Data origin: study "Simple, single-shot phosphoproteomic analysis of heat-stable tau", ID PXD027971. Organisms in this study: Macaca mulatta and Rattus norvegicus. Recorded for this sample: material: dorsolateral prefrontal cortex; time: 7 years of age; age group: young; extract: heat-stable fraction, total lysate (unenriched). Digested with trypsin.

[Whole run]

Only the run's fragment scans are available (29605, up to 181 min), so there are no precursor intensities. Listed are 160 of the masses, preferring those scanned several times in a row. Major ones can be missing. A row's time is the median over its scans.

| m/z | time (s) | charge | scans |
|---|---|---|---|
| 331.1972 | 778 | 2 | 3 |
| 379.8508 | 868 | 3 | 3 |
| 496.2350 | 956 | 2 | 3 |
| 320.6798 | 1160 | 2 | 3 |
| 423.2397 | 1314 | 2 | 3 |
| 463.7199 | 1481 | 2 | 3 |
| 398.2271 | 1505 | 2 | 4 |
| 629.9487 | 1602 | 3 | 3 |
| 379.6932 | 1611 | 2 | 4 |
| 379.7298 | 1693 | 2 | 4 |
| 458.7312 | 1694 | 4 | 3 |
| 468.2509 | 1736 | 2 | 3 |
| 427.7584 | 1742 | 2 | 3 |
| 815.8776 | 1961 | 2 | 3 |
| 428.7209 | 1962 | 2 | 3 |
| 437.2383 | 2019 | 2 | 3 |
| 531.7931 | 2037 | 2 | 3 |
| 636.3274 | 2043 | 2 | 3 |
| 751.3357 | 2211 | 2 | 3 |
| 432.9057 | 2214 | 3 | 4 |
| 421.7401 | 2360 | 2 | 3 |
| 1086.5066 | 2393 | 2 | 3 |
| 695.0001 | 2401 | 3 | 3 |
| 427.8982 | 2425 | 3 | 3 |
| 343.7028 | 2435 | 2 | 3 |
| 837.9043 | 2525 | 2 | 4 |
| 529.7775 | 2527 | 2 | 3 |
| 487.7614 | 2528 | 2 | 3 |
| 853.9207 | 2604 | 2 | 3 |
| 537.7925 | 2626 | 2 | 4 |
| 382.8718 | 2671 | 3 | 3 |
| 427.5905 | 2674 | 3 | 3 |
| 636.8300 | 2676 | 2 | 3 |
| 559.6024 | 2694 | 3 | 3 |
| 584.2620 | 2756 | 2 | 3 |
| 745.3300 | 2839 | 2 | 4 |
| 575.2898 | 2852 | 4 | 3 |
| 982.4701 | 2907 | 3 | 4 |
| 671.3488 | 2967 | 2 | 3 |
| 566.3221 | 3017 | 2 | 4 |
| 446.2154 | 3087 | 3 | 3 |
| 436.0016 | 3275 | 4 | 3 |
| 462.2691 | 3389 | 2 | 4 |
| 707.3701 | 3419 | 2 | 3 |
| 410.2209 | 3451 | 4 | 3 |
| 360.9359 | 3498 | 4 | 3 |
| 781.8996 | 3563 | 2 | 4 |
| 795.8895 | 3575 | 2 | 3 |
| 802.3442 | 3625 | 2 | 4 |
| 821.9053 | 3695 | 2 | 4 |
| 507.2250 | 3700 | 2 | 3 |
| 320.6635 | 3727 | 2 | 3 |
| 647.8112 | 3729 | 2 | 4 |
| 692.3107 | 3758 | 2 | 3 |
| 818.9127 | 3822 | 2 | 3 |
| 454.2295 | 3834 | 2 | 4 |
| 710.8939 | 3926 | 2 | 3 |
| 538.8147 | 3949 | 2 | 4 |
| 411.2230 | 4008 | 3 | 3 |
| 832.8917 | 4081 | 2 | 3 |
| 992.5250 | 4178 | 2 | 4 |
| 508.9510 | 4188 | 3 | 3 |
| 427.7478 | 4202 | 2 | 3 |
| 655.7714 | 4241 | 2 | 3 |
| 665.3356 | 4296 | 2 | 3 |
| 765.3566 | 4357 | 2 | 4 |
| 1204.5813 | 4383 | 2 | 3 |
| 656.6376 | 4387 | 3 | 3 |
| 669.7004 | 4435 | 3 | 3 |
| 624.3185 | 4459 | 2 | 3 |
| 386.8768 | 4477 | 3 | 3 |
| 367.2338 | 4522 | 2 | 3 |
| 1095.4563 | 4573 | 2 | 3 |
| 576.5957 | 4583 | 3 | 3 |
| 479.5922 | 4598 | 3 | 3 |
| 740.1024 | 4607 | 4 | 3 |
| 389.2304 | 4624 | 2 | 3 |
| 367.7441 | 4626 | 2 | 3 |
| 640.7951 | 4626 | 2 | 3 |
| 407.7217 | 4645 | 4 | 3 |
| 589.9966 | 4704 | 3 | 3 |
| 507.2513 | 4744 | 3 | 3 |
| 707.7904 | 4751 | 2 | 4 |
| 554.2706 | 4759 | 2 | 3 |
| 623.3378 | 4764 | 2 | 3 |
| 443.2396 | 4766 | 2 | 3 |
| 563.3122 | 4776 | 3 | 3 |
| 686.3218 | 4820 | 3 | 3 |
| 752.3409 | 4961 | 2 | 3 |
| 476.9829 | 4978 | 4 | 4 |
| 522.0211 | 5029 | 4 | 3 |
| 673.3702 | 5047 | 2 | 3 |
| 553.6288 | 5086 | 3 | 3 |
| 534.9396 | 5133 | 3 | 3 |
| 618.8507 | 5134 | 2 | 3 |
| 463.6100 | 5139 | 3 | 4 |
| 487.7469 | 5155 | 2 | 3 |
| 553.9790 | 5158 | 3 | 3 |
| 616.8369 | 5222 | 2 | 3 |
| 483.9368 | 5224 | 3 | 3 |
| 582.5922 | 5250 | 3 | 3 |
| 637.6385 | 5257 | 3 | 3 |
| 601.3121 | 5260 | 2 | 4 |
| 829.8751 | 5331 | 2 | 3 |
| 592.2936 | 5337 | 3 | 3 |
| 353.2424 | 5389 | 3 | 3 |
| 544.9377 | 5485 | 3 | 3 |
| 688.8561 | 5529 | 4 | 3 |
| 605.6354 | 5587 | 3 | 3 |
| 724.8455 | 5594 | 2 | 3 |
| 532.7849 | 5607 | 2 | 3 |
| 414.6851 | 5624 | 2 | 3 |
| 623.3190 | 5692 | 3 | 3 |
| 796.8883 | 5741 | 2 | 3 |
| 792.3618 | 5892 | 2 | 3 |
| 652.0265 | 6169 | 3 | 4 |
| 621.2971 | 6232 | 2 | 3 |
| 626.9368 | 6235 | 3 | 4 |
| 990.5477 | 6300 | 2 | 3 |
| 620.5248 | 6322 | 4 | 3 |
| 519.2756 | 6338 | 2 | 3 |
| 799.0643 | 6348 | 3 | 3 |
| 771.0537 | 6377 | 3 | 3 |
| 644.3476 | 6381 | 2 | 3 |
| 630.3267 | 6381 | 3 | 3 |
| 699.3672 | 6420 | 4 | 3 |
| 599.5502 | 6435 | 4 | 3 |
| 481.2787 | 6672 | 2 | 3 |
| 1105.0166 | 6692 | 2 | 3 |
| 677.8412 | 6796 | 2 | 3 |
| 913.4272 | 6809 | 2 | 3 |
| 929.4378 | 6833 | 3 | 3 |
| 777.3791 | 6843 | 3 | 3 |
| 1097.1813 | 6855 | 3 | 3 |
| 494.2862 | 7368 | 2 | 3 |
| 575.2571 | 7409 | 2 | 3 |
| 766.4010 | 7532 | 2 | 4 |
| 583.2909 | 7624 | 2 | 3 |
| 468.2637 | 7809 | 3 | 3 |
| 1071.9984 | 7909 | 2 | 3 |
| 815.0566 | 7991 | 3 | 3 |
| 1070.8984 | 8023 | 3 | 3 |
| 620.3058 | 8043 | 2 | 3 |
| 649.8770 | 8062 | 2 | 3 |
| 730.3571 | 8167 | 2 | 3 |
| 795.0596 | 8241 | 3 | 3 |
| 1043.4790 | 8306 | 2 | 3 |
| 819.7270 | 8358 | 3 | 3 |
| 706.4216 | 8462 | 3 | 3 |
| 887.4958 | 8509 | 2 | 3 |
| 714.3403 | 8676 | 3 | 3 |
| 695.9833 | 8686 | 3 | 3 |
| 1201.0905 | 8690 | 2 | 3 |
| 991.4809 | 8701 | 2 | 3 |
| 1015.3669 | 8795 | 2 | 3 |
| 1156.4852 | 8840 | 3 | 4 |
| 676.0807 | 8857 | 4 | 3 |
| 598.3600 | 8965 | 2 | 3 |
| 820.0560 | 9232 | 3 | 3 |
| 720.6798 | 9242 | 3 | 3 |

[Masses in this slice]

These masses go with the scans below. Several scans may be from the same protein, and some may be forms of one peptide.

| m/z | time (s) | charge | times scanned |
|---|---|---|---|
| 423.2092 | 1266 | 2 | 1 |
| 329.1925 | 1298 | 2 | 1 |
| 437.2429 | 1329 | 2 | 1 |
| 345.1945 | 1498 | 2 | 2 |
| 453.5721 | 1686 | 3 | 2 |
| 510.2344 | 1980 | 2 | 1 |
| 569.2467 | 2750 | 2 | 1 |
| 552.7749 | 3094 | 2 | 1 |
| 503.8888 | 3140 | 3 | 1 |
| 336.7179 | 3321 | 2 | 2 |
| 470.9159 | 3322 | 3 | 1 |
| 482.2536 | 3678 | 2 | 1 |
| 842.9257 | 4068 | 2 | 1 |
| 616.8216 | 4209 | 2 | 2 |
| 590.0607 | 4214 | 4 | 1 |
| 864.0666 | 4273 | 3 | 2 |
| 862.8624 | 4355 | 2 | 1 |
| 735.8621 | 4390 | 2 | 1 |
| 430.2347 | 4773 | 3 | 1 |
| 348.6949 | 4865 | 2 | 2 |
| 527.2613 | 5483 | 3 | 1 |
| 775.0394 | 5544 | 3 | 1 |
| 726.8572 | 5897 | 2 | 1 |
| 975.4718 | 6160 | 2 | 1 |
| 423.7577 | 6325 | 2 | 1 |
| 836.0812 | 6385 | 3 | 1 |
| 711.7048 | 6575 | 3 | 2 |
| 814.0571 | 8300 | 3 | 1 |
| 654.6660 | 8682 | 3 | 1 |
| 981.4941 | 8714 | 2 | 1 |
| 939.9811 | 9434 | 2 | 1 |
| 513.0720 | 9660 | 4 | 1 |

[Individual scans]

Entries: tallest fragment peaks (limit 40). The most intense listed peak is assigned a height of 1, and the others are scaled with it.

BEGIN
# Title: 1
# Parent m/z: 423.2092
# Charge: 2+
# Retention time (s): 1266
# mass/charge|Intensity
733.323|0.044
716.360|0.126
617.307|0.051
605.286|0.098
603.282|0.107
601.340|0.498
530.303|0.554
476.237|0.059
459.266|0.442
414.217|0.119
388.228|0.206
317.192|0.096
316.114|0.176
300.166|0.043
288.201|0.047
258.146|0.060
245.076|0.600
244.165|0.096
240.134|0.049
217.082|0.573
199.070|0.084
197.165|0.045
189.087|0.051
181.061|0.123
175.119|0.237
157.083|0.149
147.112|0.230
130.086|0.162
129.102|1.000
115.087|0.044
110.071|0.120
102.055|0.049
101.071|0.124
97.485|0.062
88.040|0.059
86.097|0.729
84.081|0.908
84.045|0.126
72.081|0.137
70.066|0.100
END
Call: DEAAAAAAR
Assignment confidence: 99%
Next best: none in contention
Fragment matches:
* 175.119 = y1
* 317.192 = y3
* 388.228 = y4
* 459.266 = y5
* 530.303 = y6
* 601.340 = y7
* 245.076 = b2
* 316.114 = b3
* 300.166 = y3-NH3
* 88.040 = a1
* 217.082 = a2
* 84.045 = E-H2O immonium
* 102.055 = E immonium

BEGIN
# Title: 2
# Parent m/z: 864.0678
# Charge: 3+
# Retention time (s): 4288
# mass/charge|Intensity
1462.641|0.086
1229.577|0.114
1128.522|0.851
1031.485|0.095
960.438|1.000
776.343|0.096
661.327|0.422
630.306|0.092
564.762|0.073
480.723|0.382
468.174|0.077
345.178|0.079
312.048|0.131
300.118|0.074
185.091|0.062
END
Call: SKEPSTPGTDDVFTPAPSDSPSSQR
Assignment confidence: 90%
Next best: none in contention
Fragment matches:
* 661.327 = y6
* 776.343 = y7
* 960.438 = y9
* 480.723 = y9 2+
* 1031.485 = y10
* 1128.522 = y11
* 564.762 = y11 2+
* 1229.577 = y12
* 345.178 = b3
* 630.306 = b6
* 1462.641 = b14
* 185.091 = int. PS
* 300.118 = int. PSD

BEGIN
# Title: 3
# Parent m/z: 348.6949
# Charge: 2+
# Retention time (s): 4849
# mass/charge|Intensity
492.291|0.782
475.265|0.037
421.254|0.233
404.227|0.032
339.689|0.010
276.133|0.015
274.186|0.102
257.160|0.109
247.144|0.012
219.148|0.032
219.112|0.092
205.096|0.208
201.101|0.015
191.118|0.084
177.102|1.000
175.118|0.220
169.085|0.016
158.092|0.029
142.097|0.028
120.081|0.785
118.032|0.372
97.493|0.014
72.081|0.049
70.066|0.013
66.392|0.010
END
Call: not identified

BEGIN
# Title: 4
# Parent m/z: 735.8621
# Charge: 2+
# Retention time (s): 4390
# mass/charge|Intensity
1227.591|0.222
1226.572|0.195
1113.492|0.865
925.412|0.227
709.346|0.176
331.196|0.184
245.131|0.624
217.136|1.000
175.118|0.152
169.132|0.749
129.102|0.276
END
Call: LMLSTSEYSQSPK
Assignment confidence: 90%
Next best: none in contention
Fragment matches:
* 331.196 = y3
* 709.346 = y6
* 925.412 = y8
* 1113.492 = y10
* 1226.572 = y11
* 245.131 = b2
* 129.102 = y1-H2O
* 217.136 = a2

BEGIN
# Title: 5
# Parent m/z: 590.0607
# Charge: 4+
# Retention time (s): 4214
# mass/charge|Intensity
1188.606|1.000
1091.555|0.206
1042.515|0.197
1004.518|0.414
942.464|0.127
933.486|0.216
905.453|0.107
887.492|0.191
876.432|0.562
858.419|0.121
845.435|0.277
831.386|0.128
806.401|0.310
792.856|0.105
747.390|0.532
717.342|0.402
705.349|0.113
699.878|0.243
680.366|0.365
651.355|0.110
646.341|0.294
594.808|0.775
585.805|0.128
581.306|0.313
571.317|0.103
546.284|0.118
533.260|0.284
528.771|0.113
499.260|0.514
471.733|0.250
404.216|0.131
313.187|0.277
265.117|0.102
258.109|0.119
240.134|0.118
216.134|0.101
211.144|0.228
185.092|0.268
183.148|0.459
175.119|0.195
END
Call: IWYYSTKVQLAELIDC[Carbamidomethyl]LNK
Assignment confidence: 35%
Next best: SAVMSTGNQLLHLKEADTATLR with an M+1 precursor, probability 20%
Different peptides fit this precursor.
Fragment matches (first sequence):
* 1004.518 = y8
* 1188.606 = y10
* 594.808 = y10 2+
* 942.464 = b7
* 471.733 = b7 2+
* 858.419 = y7-NH3
* 699.878 = y12-NH3 2+
* 585.805 = prec-NH3 4+

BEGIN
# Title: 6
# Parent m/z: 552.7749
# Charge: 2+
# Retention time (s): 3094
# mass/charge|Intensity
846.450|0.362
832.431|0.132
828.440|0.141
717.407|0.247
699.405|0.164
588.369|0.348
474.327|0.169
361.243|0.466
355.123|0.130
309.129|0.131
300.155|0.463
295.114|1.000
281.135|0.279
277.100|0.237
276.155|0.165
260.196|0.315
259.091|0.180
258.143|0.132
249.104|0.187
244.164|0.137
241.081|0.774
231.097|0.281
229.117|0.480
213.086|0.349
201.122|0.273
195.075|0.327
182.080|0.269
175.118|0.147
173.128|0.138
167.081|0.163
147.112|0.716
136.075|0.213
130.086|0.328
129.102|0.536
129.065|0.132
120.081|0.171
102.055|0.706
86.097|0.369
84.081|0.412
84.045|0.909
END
Call: EEEENLTLK
Assignment confidence: 99%
Next best: none in contention
Fragment matches:
* 147.112 = y1
* 260.196 = y2
* 361.243 = y3
* 474.327 = y4
* 588.369 = y5
* 717.407 = y6
* 846.450 = y7
* 259.091 = b2
* 129.102 = y1-H2O
* 130.086 = y1-NH3
* 699.405 = y6-H2O
* 828.440 = y7-H2O
* 241.081 = b2-H2O
* 102.055 = a1
* 231.097 = a2
* 84.045 = E-H2O immonium
* 84.081 = K-NH3 immonium
* 86.097 = L/I immonium

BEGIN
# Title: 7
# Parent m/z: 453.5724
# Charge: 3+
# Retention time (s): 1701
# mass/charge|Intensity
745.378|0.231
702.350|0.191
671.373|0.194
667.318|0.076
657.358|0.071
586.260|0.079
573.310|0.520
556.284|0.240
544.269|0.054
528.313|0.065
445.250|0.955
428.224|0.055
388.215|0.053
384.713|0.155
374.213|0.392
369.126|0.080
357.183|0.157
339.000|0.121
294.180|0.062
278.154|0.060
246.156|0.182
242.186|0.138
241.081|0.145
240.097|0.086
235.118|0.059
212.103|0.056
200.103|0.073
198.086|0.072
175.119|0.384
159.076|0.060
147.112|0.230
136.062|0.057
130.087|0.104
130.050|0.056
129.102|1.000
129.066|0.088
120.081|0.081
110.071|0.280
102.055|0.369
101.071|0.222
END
Call: LKQSAEEQAQAR
Assignment confidence: 98%
Next best: none in contention
Fragment matches:
* 175.119 = y1
* 246.156 = y2
* 374.213 = y3
* 445.250 = y4
* 573.310 = y5
* 702.350 = y6
* 242.186 = b2
* 528.313 = b5
* 657.358 = b6
* 357.183 = y3-NH3
* 428.224 = y4-NH3
* 556.284 = y5-NH3
* 159.076 = int. SA
* 200.103 = int. QA
* 101.071 = Q immonium
* 102.055 = E immonium

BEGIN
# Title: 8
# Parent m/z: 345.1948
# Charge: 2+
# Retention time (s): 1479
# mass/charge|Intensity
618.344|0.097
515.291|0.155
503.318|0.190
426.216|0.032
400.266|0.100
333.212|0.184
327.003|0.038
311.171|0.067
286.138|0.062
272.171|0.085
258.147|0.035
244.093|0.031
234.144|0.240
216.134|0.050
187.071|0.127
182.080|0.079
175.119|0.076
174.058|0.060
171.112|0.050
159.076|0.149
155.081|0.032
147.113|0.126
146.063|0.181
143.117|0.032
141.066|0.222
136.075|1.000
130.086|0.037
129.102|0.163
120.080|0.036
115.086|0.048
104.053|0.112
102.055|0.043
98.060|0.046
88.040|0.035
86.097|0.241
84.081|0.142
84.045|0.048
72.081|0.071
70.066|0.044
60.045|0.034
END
Call: ADGIVSK
Assignment confidence: 99%
Next best: none in contention
Fragment matches:
* 147.113 = y1
* 234.144 = y2
* 333.212 = y3
* 503.318 = y5
* 618.344 = y6
* 187.071 = b2
* 244.093 = b3
* 129.102 = y1-H2O
* 130.086 = y1-NH3
* 216.134 = y2-H2O
* 159.076 = a2
* 286.138 = int. DGI
* 60.045 = S immonium
* 72.081 = V immonium
* 84.081 = K-NH3 immonium
* 86.097 = L/I immonium
* 88.040 = D immonium

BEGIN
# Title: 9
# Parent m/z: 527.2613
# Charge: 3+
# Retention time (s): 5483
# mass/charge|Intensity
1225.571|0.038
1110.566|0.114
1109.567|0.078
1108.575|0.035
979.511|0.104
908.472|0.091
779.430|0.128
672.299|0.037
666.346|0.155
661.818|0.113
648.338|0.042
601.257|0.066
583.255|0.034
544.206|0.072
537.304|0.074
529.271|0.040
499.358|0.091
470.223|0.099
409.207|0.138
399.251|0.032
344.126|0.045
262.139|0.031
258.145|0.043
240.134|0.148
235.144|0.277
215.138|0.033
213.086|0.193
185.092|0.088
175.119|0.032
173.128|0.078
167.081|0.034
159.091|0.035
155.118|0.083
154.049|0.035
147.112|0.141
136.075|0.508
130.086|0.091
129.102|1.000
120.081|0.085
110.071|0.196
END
Call: no peptide assigned

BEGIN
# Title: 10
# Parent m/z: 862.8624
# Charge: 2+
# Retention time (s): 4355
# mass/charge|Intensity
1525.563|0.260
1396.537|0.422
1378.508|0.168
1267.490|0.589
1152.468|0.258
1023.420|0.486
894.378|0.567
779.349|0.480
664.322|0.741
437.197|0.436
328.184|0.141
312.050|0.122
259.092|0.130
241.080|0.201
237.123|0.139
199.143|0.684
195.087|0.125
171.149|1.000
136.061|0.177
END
Call: VVEEDEEDDGGIMMR with an M+1 precursor
Assignment confidence: 99%
Next best: none in contention
Fragment matches:
* 437.197 = y3
* 664.322 = y6
* 779.349 = y7
* 894.378 = y8
* 1023.420 = y9
* 1152.468 = y10
* 1267.490 = y11
* 1396.537 = y12
* 1525.563 = y13
* 199.143 = b2
* 328.184 = b3
* 1378.508 = y12-H2O
* 171.149 = a2
* 241.080 = int. EE-H2O
* 259.092 = int. EE

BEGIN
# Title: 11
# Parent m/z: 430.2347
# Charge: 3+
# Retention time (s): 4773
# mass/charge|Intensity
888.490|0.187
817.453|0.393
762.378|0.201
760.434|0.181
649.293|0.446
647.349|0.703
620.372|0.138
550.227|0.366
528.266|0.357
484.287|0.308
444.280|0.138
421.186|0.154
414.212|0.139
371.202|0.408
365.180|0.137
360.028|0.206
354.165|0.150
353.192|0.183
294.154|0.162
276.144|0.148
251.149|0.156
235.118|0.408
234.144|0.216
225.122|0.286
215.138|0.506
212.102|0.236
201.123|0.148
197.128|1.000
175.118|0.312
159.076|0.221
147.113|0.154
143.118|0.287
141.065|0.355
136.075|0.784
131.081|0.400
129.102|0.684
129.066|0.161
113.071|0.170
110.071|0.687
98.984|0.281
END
Call: none found
Seems to contain ions of: GVHPHIVEMDR [z=3] - y1 175.118, b3 294.154, y3 421.186, b5 528.266, y4 550.227, y5 649.293, y6 762.378

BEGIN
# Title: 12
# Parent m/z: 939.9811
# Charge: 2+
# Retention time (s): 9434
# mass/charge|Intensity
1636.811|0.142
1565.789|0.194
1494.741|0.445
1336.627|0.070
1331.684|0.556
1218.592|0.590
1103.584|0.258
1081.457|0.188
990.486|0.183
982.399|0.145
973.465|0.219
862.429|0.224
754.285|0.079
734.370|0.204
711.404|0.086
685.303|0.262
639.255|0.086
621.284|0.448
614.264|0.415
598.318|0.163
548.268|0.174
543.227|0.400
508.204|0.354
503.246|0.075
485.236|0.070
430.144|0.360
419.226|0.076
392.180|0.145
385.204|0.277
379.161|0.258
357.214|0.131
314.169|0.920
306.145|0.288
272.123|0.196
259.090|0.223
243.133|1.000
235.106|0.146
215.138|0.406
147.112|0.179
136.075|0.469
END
Call: LEAAYLDLQQILECEK
Assignment confidence: 99%
Next best: none in contention
Fragment matches:
* 147.112 = y1
* 379.161 = y3
* 508.204 = y4
* 621.284 = y5
* 734.370 = y6
* 862.429 = y7
* 990.486 = y8
* 1218.592 = y10
* 1331.684 = y11
* 1494.741 = y12
* 1565.789 = y13
* 1636.811 = y14
* 243.133 = b2
* 314.169 = b3
* 385.204 = b4
* 548.268 = b5
* 973.465 = y8-NH3
* 215.138 = a2
* 357.214 = a4
* 235.106 = int. AY
* 272.123 = int. EAA
* 306.145 = int. AAY
* 392.180 = int. YLD
* 419.226 = int. AAYL
* 485.236 = int. DLQQ
* 136.075 = Y immonium

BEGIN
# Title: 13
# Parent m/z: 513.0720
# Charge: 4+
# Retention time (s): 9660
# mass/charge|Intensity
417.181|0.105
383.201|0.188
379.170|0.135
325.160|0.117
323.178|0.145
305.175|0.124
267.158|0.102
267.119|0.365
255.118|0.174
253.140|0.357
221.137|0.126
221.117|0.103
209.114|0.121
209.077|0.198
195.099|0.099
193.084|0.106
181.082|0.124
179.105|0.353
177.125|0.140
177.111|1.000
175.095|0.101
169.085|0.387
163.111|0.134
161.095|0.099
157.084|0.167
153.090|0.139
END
Call: no peptide assigned

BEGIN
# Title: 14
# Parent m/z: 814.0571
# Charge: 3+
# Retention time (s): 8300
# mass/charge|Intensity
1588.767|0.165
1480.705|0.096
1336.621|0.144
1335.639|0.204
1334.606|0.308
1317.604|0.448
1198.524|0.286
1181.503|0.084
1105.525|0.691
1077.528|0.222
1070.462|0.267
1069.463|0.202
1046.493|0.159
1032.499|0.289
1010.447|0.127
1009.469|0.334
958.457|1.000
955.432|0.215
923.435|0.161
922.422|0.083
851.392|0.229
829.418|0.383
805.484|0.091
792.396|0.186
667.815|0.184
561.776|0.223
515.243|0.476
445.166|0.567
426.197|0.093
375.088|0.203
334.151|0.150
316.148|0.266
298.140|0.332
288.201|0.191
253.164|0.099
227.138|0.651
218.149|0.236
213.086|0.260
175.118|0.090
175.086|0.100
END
Call: unknown
Seems to contain ions of: LRFPAEDEFPDLSAHNNHMAK [z=3] - y2 218.149, b7 829.418, y7 851.392, b8 958.457, y9 1009.469, b9 1105.525, b11 1317.604, b14 1588.767

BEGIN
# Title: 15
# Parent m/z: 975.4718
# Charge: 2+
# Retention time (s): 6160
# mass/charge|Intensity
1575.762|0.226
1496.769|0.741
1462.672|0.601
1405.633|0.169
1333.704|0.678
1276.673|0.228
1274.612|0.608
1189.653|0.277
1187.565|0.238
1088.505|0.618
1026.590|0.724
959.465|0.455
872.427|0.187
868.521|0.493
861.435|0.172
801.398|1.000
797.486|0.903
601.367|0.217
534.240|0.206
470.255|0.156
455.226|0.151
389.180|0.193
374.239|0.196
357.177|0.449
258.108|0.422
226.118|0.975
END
Call: TSSVLGMSVESAPAVEEEK
Assignment confidence: 99%
Next best: none in contention
Fragment matches:
* 534.240 = y4
* 801.398 = y7
* 872.427 = y8
* 959.465 = y9
* 1088.505 = y10
* 1187.565 = y11
* 1274.612 = y12
* 1405.633 = y13
* 1462.672 = y14
* 1575.762 = y15
* 258.108 = b3-H2O
* 357.177 = b4-H2O
* 470.255 = b5-H2O
Further peaks fit a co-eluting peptide: TGAPQYGSYGTAPVNLNIK [z=2] - y3 374.239, b5 455.226, y5 601.367, y7 797.486, y8 868.521, y10 1026.590, y11 1189.653, y13 1333.704, y14 1496.769

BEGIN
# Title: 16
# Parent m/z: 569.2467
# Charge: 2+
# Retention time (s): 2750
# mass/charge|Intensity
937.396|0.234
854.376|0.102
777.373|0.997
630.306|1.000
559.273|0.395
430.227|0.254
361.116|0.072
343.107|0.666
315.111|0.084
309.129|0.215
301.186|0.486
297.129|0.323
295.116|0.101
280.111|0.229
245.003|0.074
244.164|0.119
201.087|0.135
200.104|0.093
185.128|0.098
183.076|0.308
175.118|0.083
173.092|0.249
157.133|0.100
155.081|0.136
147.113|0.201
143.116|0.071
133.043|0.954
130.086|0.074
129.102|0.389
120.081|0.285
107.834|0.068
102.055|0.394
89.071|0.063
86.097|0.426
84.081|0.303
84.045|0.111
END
Call: EAC[Carbamidomethyl]FAEEGPK
Assignment confidence: 99%
Next best: none in contention
Fragment matches:
* 147.113 = y1
* 244.164 = y2
* 301.186 = y3
* 430.227 = y4
* 559.273 = y5
* 630.306 = y6
* 777.373 = y7
* 937.396 = y8
* 201.087 = b2
* 361.116 = b3
* 129.102 = y1-H2O
* 130.086 = y1-NH3
* 183.076 = b2-H2O
* 343.107 = b3-H2O
* 102.055 = a1
* 173.092 = a2
* 155.081 = int. GP
* 84.045 = E-H2O immonium
* 84.081 = K-NH3 immonium
* 120.081 = F immonium
* 133.043 = C(cam) immonium

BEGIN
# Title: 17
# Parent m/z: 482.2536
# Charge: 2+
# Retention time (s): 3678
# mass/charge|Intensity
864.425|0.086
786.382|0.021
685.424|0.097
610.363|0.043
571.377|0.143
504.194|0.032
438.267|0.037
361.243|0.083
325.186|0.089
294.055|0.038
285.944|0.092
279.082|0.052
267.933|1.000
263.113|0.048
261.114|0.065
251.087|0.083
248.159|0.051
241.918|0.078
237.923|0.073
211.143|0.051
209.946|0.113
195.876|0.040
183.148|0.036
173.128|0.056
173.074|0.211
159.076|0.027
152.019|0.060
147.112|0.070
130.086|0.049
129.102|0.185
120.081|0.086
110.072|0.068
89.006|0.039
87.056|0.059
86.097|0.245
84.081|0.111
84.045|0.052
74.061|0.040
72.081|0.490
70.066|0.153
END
Call: none found

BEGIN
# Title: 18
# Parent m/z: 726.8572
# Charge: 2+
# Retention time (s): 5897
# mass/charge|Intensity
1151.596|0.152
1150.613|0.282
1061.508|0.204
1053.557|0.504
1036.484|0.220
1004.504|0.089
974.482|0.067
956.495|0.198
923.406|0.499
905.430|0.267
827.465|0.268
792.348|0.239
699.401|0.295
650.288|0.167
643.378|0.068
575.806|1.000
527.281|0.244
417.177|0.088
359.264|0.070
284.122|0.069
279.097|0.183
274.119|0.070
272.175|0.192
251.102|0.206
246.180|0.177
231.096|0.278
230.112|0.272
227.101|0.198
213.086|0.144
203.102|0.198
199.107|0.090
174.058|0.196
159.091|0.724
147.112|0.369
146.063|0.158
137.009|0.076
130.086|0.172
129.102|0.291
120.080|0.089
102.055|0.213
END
Call: [Acetyl]-MEPPEGAGPGEIVK
Assignment confidence: 99%
Next best: none in contention
Fragment matches:
* 147.112 = y1
* 246.180 = y2
* 359.264 = y3
* 699.401 = y7
* 827.465 = y9
* 956.495 = y10
* 1053.557 = y11
* 527.281 = y11 2+
* 1150.613 = y12
* 575.806 = y12 2+
* 174.058 = b1
* 129.102 = y1-H2O
* 130.086 = y1-NH3
* 146.063 = a1
* 199.107 = int. EP-CO
* 227.101 = int. EP
* 284.122 = int. PEG
* 102.055 = E immonium

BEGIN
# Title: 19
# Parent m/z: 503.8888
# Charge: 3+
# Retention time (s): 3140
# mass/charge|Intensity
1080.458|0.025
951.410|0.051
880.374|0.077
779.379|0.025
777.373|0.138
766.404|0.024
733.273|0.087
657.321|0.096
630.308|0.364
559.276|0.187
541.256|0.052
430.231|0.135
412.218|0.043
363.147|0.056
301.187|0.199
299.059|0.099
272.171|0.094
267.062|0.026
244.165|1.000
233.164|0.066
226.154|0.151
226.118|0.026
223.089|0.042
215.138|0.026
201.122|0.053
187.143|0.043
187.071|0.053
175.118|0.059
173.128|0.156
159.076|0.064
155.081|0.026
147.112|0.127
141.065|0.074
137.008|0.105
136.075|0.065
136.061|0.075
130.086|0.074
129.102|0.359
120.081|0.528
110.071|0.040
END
Against scan 16, this peptide measures about 372.17 Da heavier. The peaks in common include scan 16's y1, y2, y3, y4, y5, y6 and y7. Shifted by that mass: that scan's b3 to 733.273 (b7 here).
Call: ADDKEACFAEEGPK
Assignment confidence: 99%
Next best: none in contention
Fragment matches:
* 147.112 = y1
* 244.165 = y2
* 301.187 = y3
* 430.231 = y4
* 559.276 = y5
* 630.308 = y6
* 777.373 = y7
* 880.374 = y8
* 951.410 = y9
* 1080.458 = y10
* 187.071 = b2
* 733.273 = b7
* 129.102 = y1-H2O
* 130.086 = y1-NH3
* 226.154 = y2-H2O
* 412.218 = y4-H2O
* 541.256 = y5-H2O
* 159.076 = a2
* 155.081 = int. GP
* 120.081 = F immonium

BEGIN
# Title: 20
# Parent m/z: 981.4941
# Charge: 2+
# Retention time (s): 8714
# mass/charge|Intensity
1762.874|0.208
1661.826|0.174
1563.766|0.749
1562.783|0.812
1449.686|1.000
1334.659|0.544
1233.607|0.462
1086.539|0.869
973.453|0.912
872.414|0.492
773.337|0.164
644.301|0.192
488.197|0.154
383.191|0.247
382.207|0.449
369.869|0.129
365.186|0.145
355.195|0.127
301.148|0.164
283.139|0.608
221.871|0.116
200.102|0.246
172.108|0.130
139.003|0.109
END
Call: QATVLDTFLTVERPQED
Assignment confidence: 99%
Next best: none in contention
Fragment matches:
* 488.197 = y4
* 644.301 = y5
* 773.337 = y6
* 872.414 = y7
* 973.453 = y8
* 1086.539 = y9
* 1233.607 = y10
* 1334.659 = y11
* 1449.686 = y12
* 1562.783 = y13
* 1661.826 = y14
* 1762.874 = y15
* 200.102 = b2
* 301.148 = b3
* 283.139 = b3-H2O
* 382.207 = b4-H2O
* 383.191 = b4-NH3
* 172.108 = a2

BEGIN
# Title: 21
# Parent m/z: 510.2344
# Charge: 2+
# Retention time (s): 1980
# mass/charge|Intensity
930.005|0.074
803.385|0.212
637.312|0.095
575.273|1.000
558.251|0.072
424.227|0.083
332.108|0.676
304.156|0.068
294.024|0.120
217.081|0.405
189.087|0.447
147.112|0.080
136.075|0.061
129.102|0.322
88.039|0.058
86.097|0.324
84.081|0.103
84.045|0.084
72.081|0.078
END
Call: SEDLPSSER
Assignment confidence: 99%
Next best: none in contention
Fragment matches:
* 304.156 = y2
* 575.273 = y5
* 803.385 = y7
* 217.081 = b2
* 332.108 = b3
* 558.251 = y5-NH3
* 189.087 = a2
* 84.045 = E-H2O immonium
* 86.097 = L/I immonium
* 88.039 = D immonium

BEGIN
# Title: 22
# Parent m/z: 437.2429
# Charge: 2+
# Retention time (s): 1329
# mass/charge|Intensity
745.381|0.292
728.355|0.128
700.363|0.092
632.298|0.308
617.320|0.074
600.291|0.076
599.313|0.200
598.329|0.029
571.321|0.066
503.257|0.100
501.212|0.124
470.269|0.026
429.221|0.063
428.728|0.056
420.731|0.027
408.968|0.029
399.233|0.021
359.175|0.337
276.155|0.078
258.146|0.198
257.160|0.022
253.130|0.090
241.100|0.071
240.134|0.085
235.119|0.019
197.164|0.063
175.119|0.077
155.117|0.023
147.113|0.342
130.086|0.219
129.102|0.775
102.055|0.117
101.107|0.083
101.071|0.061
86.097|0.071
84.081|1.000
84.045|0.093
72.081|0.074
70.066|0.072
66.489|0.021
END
Call: KQNDLQK
Assignment confidence: 45%
Next best: KGANINEK, probability 35%
Different peptides fit this precursor.
Fragment matches (first sequence):
* 147.113 = y1
* 617.320 = y5
* 745.381 = y6
* 257.160 = b2
* 599.313 = b5
* 129.102 = y1-H2O
* 130.086 = y1-NH3
* 258.146 = y2-NH3
* 600.291 = y5-NH3
* 728.355 = y6-NH3
* 240.134 = b2-NH3
* 101.107 = a1
* 571.321 = a5
* 428.728 = prec-NH3 2+
* 84.045 = Q-NH3 immonium
* 84.081 = K-NH3 immonium
* 86.097 = L/I immonium
* 101.071 = Q immonium

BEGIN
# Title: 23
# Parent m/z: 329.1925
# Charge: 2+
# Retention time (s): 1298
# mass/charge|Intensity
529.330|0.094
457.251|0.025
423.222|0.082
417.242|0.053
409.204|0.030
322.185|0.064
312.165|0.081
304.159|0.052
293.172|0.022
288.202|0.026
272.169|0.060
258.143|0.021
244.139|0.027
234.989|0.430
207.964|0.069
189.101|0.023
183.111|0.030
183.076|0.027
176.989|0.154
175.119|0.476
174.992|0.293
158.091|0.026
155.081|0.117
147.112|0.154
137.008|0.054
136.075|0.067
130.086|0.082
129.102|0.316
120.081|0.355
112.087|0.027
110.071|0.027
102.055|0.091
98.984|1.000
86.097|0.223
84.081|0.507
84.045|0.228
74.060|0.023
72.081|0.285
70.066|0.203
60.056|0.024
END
Call: none found

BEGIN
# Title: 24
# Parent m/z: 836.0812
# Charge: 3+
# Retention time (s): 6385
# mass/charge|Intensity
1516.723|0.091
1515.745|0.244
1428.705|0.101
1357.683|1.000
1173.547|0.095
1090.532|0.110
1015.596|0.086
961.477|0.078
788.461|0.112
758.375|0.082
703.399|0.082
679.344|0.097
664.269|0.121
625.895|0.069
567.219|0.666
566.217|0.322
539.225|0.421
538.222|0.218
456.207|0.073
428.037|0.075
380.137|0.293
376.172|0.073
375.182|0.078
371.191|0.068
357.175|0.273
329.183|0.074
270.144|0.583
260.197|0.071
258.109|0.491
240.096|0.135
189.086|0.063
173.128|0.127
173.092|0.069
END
Compared with scan 15, this peptide measures about 556.29 Da heavier. Moved by the same mass: that scan's y4 to 1090.532 (y9 here), y7 to 1357.683 (y12 here), y8 to 1428.705 (y13 here), y9 to 1515.745 (y14 here).
Call: TSSVLGMSVESAPAVEEEKGEELK
Assignment confidence: 90%
Next best: none in contention
Fragment matches:
* 260.197 = y2
* 703.399 = y6
* 961.477 = y8
* 1090.532 = y9
* 1357.683 = y12
* 679.344 = y12 2+
* 1428.705 = y13
* 1515.745 = y14
* 758.375 = y14 2+
* 189.086 = b2
* 375.182 = b4
* 258.109 = b3-H2O
* 357.175 = b4-H2O

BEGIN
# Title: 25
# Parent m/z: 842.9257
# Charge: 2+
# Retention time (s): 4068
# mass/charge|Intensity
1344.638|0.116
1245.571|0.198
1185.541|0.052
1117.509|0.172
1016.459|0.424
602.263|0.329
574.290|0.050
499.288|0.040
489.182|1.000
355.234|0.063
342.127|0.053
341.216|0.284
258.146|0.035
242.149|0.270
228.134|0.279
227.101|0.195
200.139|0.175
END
Call: NILVQTPESESPQSR
Assignment confidence: 90%
Next best: none in contention
Fragment matches:
* 574.290 = y5
* 1016.459 = y9
* 1117.509 = y10
* 1245.571 = y11
* 1344.638 = y12
* 228.134 = b2
* 341.216 = b3
* 200.139 = a2
* 227.101 = int. PE

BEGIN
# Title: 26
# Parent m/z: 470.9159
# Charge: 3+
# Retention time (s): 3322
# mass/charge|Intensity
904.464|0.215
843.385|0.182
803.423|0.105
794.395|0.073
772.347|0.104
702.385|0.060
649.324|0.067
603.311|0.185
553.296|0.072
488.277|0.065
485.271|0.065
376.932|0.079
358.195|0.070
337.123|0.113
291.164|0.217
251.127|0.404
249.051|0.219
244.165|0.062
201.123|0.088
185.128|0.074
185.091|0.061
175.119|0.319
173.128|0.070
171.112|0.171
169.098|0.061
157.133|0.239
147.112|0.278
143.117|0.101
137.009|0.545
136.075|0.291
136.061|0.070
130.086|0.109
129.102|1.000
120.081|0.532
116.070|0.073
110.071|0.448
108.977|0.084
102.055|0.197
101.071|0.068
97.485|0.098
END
Call: LAQGHTTVDELAR
Assignment confidence: 99%
Next best: none in contention
Fragment matches:
* 175.119 = y1
* 488.277 = y4
* 603.311 = y5
* 702.385 = y6
* 803.423 = y7
* 904.464 = y8
* 649.324 = y12 2+
* 185.128 = b2
* 157.133 = a2
* 101.071 = Q immonium
* 102.055 = E immonium
* 110.071 = H immonium

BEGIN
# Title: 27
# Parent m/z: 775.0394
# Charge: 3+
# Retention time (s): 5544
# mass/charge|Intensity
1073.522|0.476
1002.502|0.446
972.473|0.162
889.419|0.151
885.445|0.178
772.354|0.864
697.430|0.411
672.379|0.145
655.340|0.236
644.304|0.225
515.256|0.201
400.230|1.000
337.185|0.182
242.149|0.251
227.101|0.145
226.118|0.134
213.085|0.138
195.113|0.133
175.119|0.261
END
Call: SGQSLTVPESTYTSIQEDPQR
Assignment confidence: 90%
Next best: none in contention
Fragment matches:
* 175.119 = y1
* 400.230 = y3
* 515.256 = y4
* 644.304 = y5
* 772.354 = y6
* 885.445 = y7
* 972.473 = y8
* 1073.522 = y9
* 655.340 = b7-H2O
* 213.085 = int. DP
* 226.118 = int. PQ
* 227.101 = int. PE
* 242.149 = int. IQ

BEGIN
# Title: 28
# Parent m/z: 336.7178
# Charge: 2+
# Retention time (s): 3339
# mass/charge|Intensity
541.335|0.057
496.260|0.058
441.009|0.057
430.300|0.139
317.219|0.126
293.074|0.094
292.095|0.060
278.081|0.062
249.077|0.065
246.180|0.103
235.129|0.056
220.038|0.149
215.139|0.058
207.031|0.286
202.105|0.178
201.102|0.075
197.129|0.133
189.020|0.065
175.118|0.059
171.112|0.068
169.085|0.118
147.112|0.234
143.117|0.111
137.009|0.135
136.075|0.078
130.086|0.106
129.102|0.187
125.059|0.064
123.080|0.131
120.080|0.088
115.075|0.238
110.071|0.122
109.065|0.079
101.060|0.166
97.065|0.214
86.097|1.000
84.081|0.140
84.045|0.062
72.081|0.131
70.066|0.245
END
Call: TAALIIA
Assignment confidence: 20%
Next best: TAAILLA, probability 20%
The I/L forms fit the peaks equally well.
Fragment matches (first sequence):
* 86.097 = L/I immonium

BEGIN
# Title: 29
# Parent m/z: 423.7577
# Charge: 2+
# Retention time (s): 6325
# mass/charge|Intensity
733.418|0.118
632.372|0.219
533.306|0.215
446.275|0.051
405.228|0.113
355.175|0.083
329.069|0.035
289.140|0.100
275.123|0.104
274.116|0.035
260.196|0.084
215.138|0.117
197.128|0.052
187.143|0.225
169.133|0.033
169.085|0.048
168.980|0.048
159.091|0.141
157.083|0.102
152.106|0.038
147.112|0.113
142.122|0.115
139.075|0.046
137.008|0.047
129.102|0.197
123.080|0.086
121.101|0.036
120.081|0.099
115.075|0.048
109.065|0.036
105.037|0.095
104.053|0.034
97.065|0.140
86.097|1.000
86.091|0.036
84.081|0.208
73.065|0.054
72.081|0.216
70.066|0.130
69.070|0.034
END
Call: LTVSWLK
Assignment confidence: 99%
Next best: none in contention
Fragment matches:
* 147.112 = y1
* 260.196 = y2
* 446.275 = y3
* 533.306 = y4
* 632.372 = y5
* 733.418 = y6
* 215.138 = b2
* 129.102 = y1-H2O
* 197.128 = b2-H2O
* 187.143 = a2
* 274.116 = int. SW
* 72.081 = V immonium
* 84.081 = K-NH3 immonium
* 86.097 = L/I immonium
* 159.091 = W immonium

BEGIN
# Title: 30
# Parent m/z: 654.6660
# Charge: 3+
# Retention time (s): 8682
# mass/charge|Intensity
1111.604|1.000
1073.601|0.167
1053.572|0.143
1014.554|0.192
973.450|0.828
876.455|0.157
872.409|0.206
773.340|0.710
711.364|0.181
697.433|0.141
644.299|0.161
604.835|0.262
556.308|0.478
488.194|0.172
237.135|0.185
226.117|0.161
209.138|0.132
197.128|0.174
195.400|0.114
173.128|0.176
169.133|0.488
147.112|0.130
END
The same neutral mass as scan 20, in a different charge state. Recurring here: that scan's y4, y5, y6, y7 and y8.
Call: QATVLDTFLTVERPQED
Assignment confidence: 90%
Next best: none in contention
Fragment matches:
* 488.194 = y4
* 644.299 = y5
* 773.340 = y6
* 872.409 = y7
* 973.450 = y8
* 876.455 = b8
* 711.364 = b7-H2O

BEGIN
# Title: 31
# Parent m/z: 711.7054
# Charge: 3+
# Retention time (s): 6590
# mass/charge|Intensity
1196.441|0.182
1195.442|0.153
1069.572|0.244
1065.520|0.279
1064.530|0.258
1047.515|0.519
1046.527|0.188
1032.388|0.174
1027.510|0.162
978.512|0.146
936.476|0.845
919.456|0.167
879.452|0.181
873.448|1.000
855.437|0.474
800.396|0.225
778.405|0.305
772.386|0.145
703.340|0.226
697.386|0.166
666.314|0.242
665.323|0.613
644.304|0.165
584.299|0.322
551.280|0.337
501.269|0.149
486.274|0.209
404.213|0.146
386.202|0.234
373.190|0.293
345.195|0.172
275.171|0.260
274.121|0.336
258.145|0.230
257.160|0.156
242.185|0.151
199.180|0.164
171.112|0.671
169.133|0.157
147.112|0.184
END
Call: unassigned

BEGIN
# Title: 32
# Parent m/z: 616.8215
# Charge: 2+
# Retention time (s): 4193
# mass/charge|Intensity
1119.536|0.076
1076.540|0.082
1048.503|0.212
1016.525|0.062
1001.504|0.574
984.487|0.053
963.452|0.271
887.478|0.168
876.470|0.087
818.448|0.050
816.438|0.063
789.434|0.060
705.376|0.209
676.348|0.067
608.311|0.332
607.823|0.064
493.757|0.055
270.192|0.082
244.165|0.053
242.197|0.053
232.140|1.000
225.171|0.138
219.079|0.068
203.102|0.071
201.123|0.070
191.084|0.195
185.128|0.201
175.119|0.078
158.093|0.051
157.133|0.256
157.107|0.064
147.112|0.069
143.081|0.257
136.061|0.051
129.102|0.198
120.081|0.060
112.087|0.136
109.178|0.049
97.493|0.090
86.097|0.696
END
Call: RLPENLYN[Deamidated]GR
Assignment confidence: 90%
Next best: none in contention
Fragment matches:
* 175.119 = y1
* 232.140 = y2
* 963.452 = y8
* 1076.540 = y9
* 270.192 = b2
* 1001.504 = b8
* 157.107 = y1-H2O
* 158.093 = y1-NH3
* 242.197 = a2
* 607.823 = prec-H2O 2+
* 608.311 = prec-NH3 2+
* 86.097 = L/I immonium
* 112.087 = R-NH3 immonium

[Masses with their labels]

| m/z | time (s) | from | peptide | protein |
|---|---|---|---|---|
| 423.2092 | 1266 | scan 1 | DEAAAAAAR | HABP4 |
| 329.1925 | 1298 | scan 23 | no label | - |
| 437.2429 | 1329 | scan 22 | KQNDLQK (only a guess) | - |
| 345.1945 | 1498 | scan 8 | ADGIVSK | RPS21 |
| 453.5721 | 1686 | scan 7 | LKQSAEEQAQAR | PLEC |
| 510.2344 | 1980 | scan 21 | SEDLPSSER | CAVIN2 |
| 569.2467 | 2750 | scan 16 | EAC[Carbamidomethyl]FAEEGPK | ALB |
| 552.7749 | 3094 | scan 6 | EEEENLTLK | MTCP1NB |
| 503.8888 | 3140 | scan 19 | ADDKEACFAEEGPK | ALB |
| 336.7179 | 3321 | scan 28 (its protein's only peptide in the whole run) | TAALIIA (only a guess) | Ccna1, if the peptide is right (rests on one peptide) |
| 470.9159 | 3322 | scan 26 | LAQGHTTVDELAR | PLEC |
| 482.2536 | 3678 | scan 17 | no label | - |
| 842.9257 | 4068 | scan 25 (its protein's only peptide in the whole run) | NILVQTPESESPQSR | Trim9 (rests on one peptide) |
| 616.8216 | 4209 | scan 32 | RLPENLYN[Deamidated]GR | Cytochrome b-c1 complex subunit 7 (G7MZT3) |
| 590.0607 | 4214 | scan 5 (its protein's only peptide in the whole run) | IWYYSTKVQLAELIDC[Carbamidomethyl]LNK (only a guess) | Nucleosome-remodeling factor subunit BPTF (G7NJB7), if the peptide is right (rests on one peptide) |
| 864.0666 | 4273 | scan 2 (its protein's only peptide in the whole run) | SKEPSTPGTDDVFTPAPSDSPSSQR | SLC9A1 (rests on one peptide) |
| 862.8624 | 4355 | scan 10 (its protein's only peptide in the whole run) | VVEEDEEDDGGIMMR with an M+1 precursor | SLC9A1 (rests on one peptide) |
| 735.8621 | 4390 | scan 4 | LMLSTSEYSQSPK | TP53BP1 |
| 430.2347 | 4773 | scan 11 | no label | - |
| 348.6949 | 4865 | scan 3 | no label | - |
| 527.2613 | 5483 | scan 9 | no label | - |
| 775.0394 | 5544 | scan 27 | SGQSLTVPESTYTSIQEDPQR | PAG1 |
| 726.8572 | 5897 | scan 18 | [Acetyl]-MEPPEGAGPGEIVK | DBNDD1 |
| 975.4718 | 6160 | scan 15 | TSSVLGMSVESAPAVEEEK | TP53BP1 |
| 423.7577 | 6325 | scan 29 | LTVSWLK | NFASC |
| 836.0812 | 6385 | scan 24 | TSSVLGMSVESAPAVEEEKGEELK | TP53BP1 |
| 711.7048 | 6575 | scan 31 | no label | - |
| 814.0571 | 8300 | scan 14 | no label | - |
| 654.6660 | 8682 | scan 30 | QATVLDTFLTVERPQED | DBNDD1 |
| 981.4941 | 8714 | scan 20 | QATVLDTFLTVERPQED | DBNDD1 |
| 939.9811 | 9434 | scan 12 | LEAAYLDLQQILECEK | TBCA |
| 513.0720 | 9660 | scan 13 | no label | - |

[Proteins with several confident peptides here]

- Scans 2 and 10: 2 peptides of Sodium/hydrogen exchanger (SLC9A1, H9FYP5). These scans cover residues 751-790 of its 815 residues.
- Scans 4, 15 and 24: 3 peptides of TP53-binding protein 1 (TP53BP1, H9EW55). These scans cover residues 122-145 and 520-532 of its 1977 residues.
- Scans 7 and 26: 2 peptides of Plectin (PLEC, F7ABN9). These scans cover residues 2432-2443 and 2987-2999 of its 4862 residues.
- Scans 16 and 19: 2 peptides of Albumin (ALB, Q28522). These scans cover residues 577-590 of its 600 residues.
- Scans 18, 20 and 30: 2 peptides of Dysbindin domain-containing protein 1 (DBNDD1, F6X5B9). These scans cover residues 1-14 and 142-158 of its 158 residues.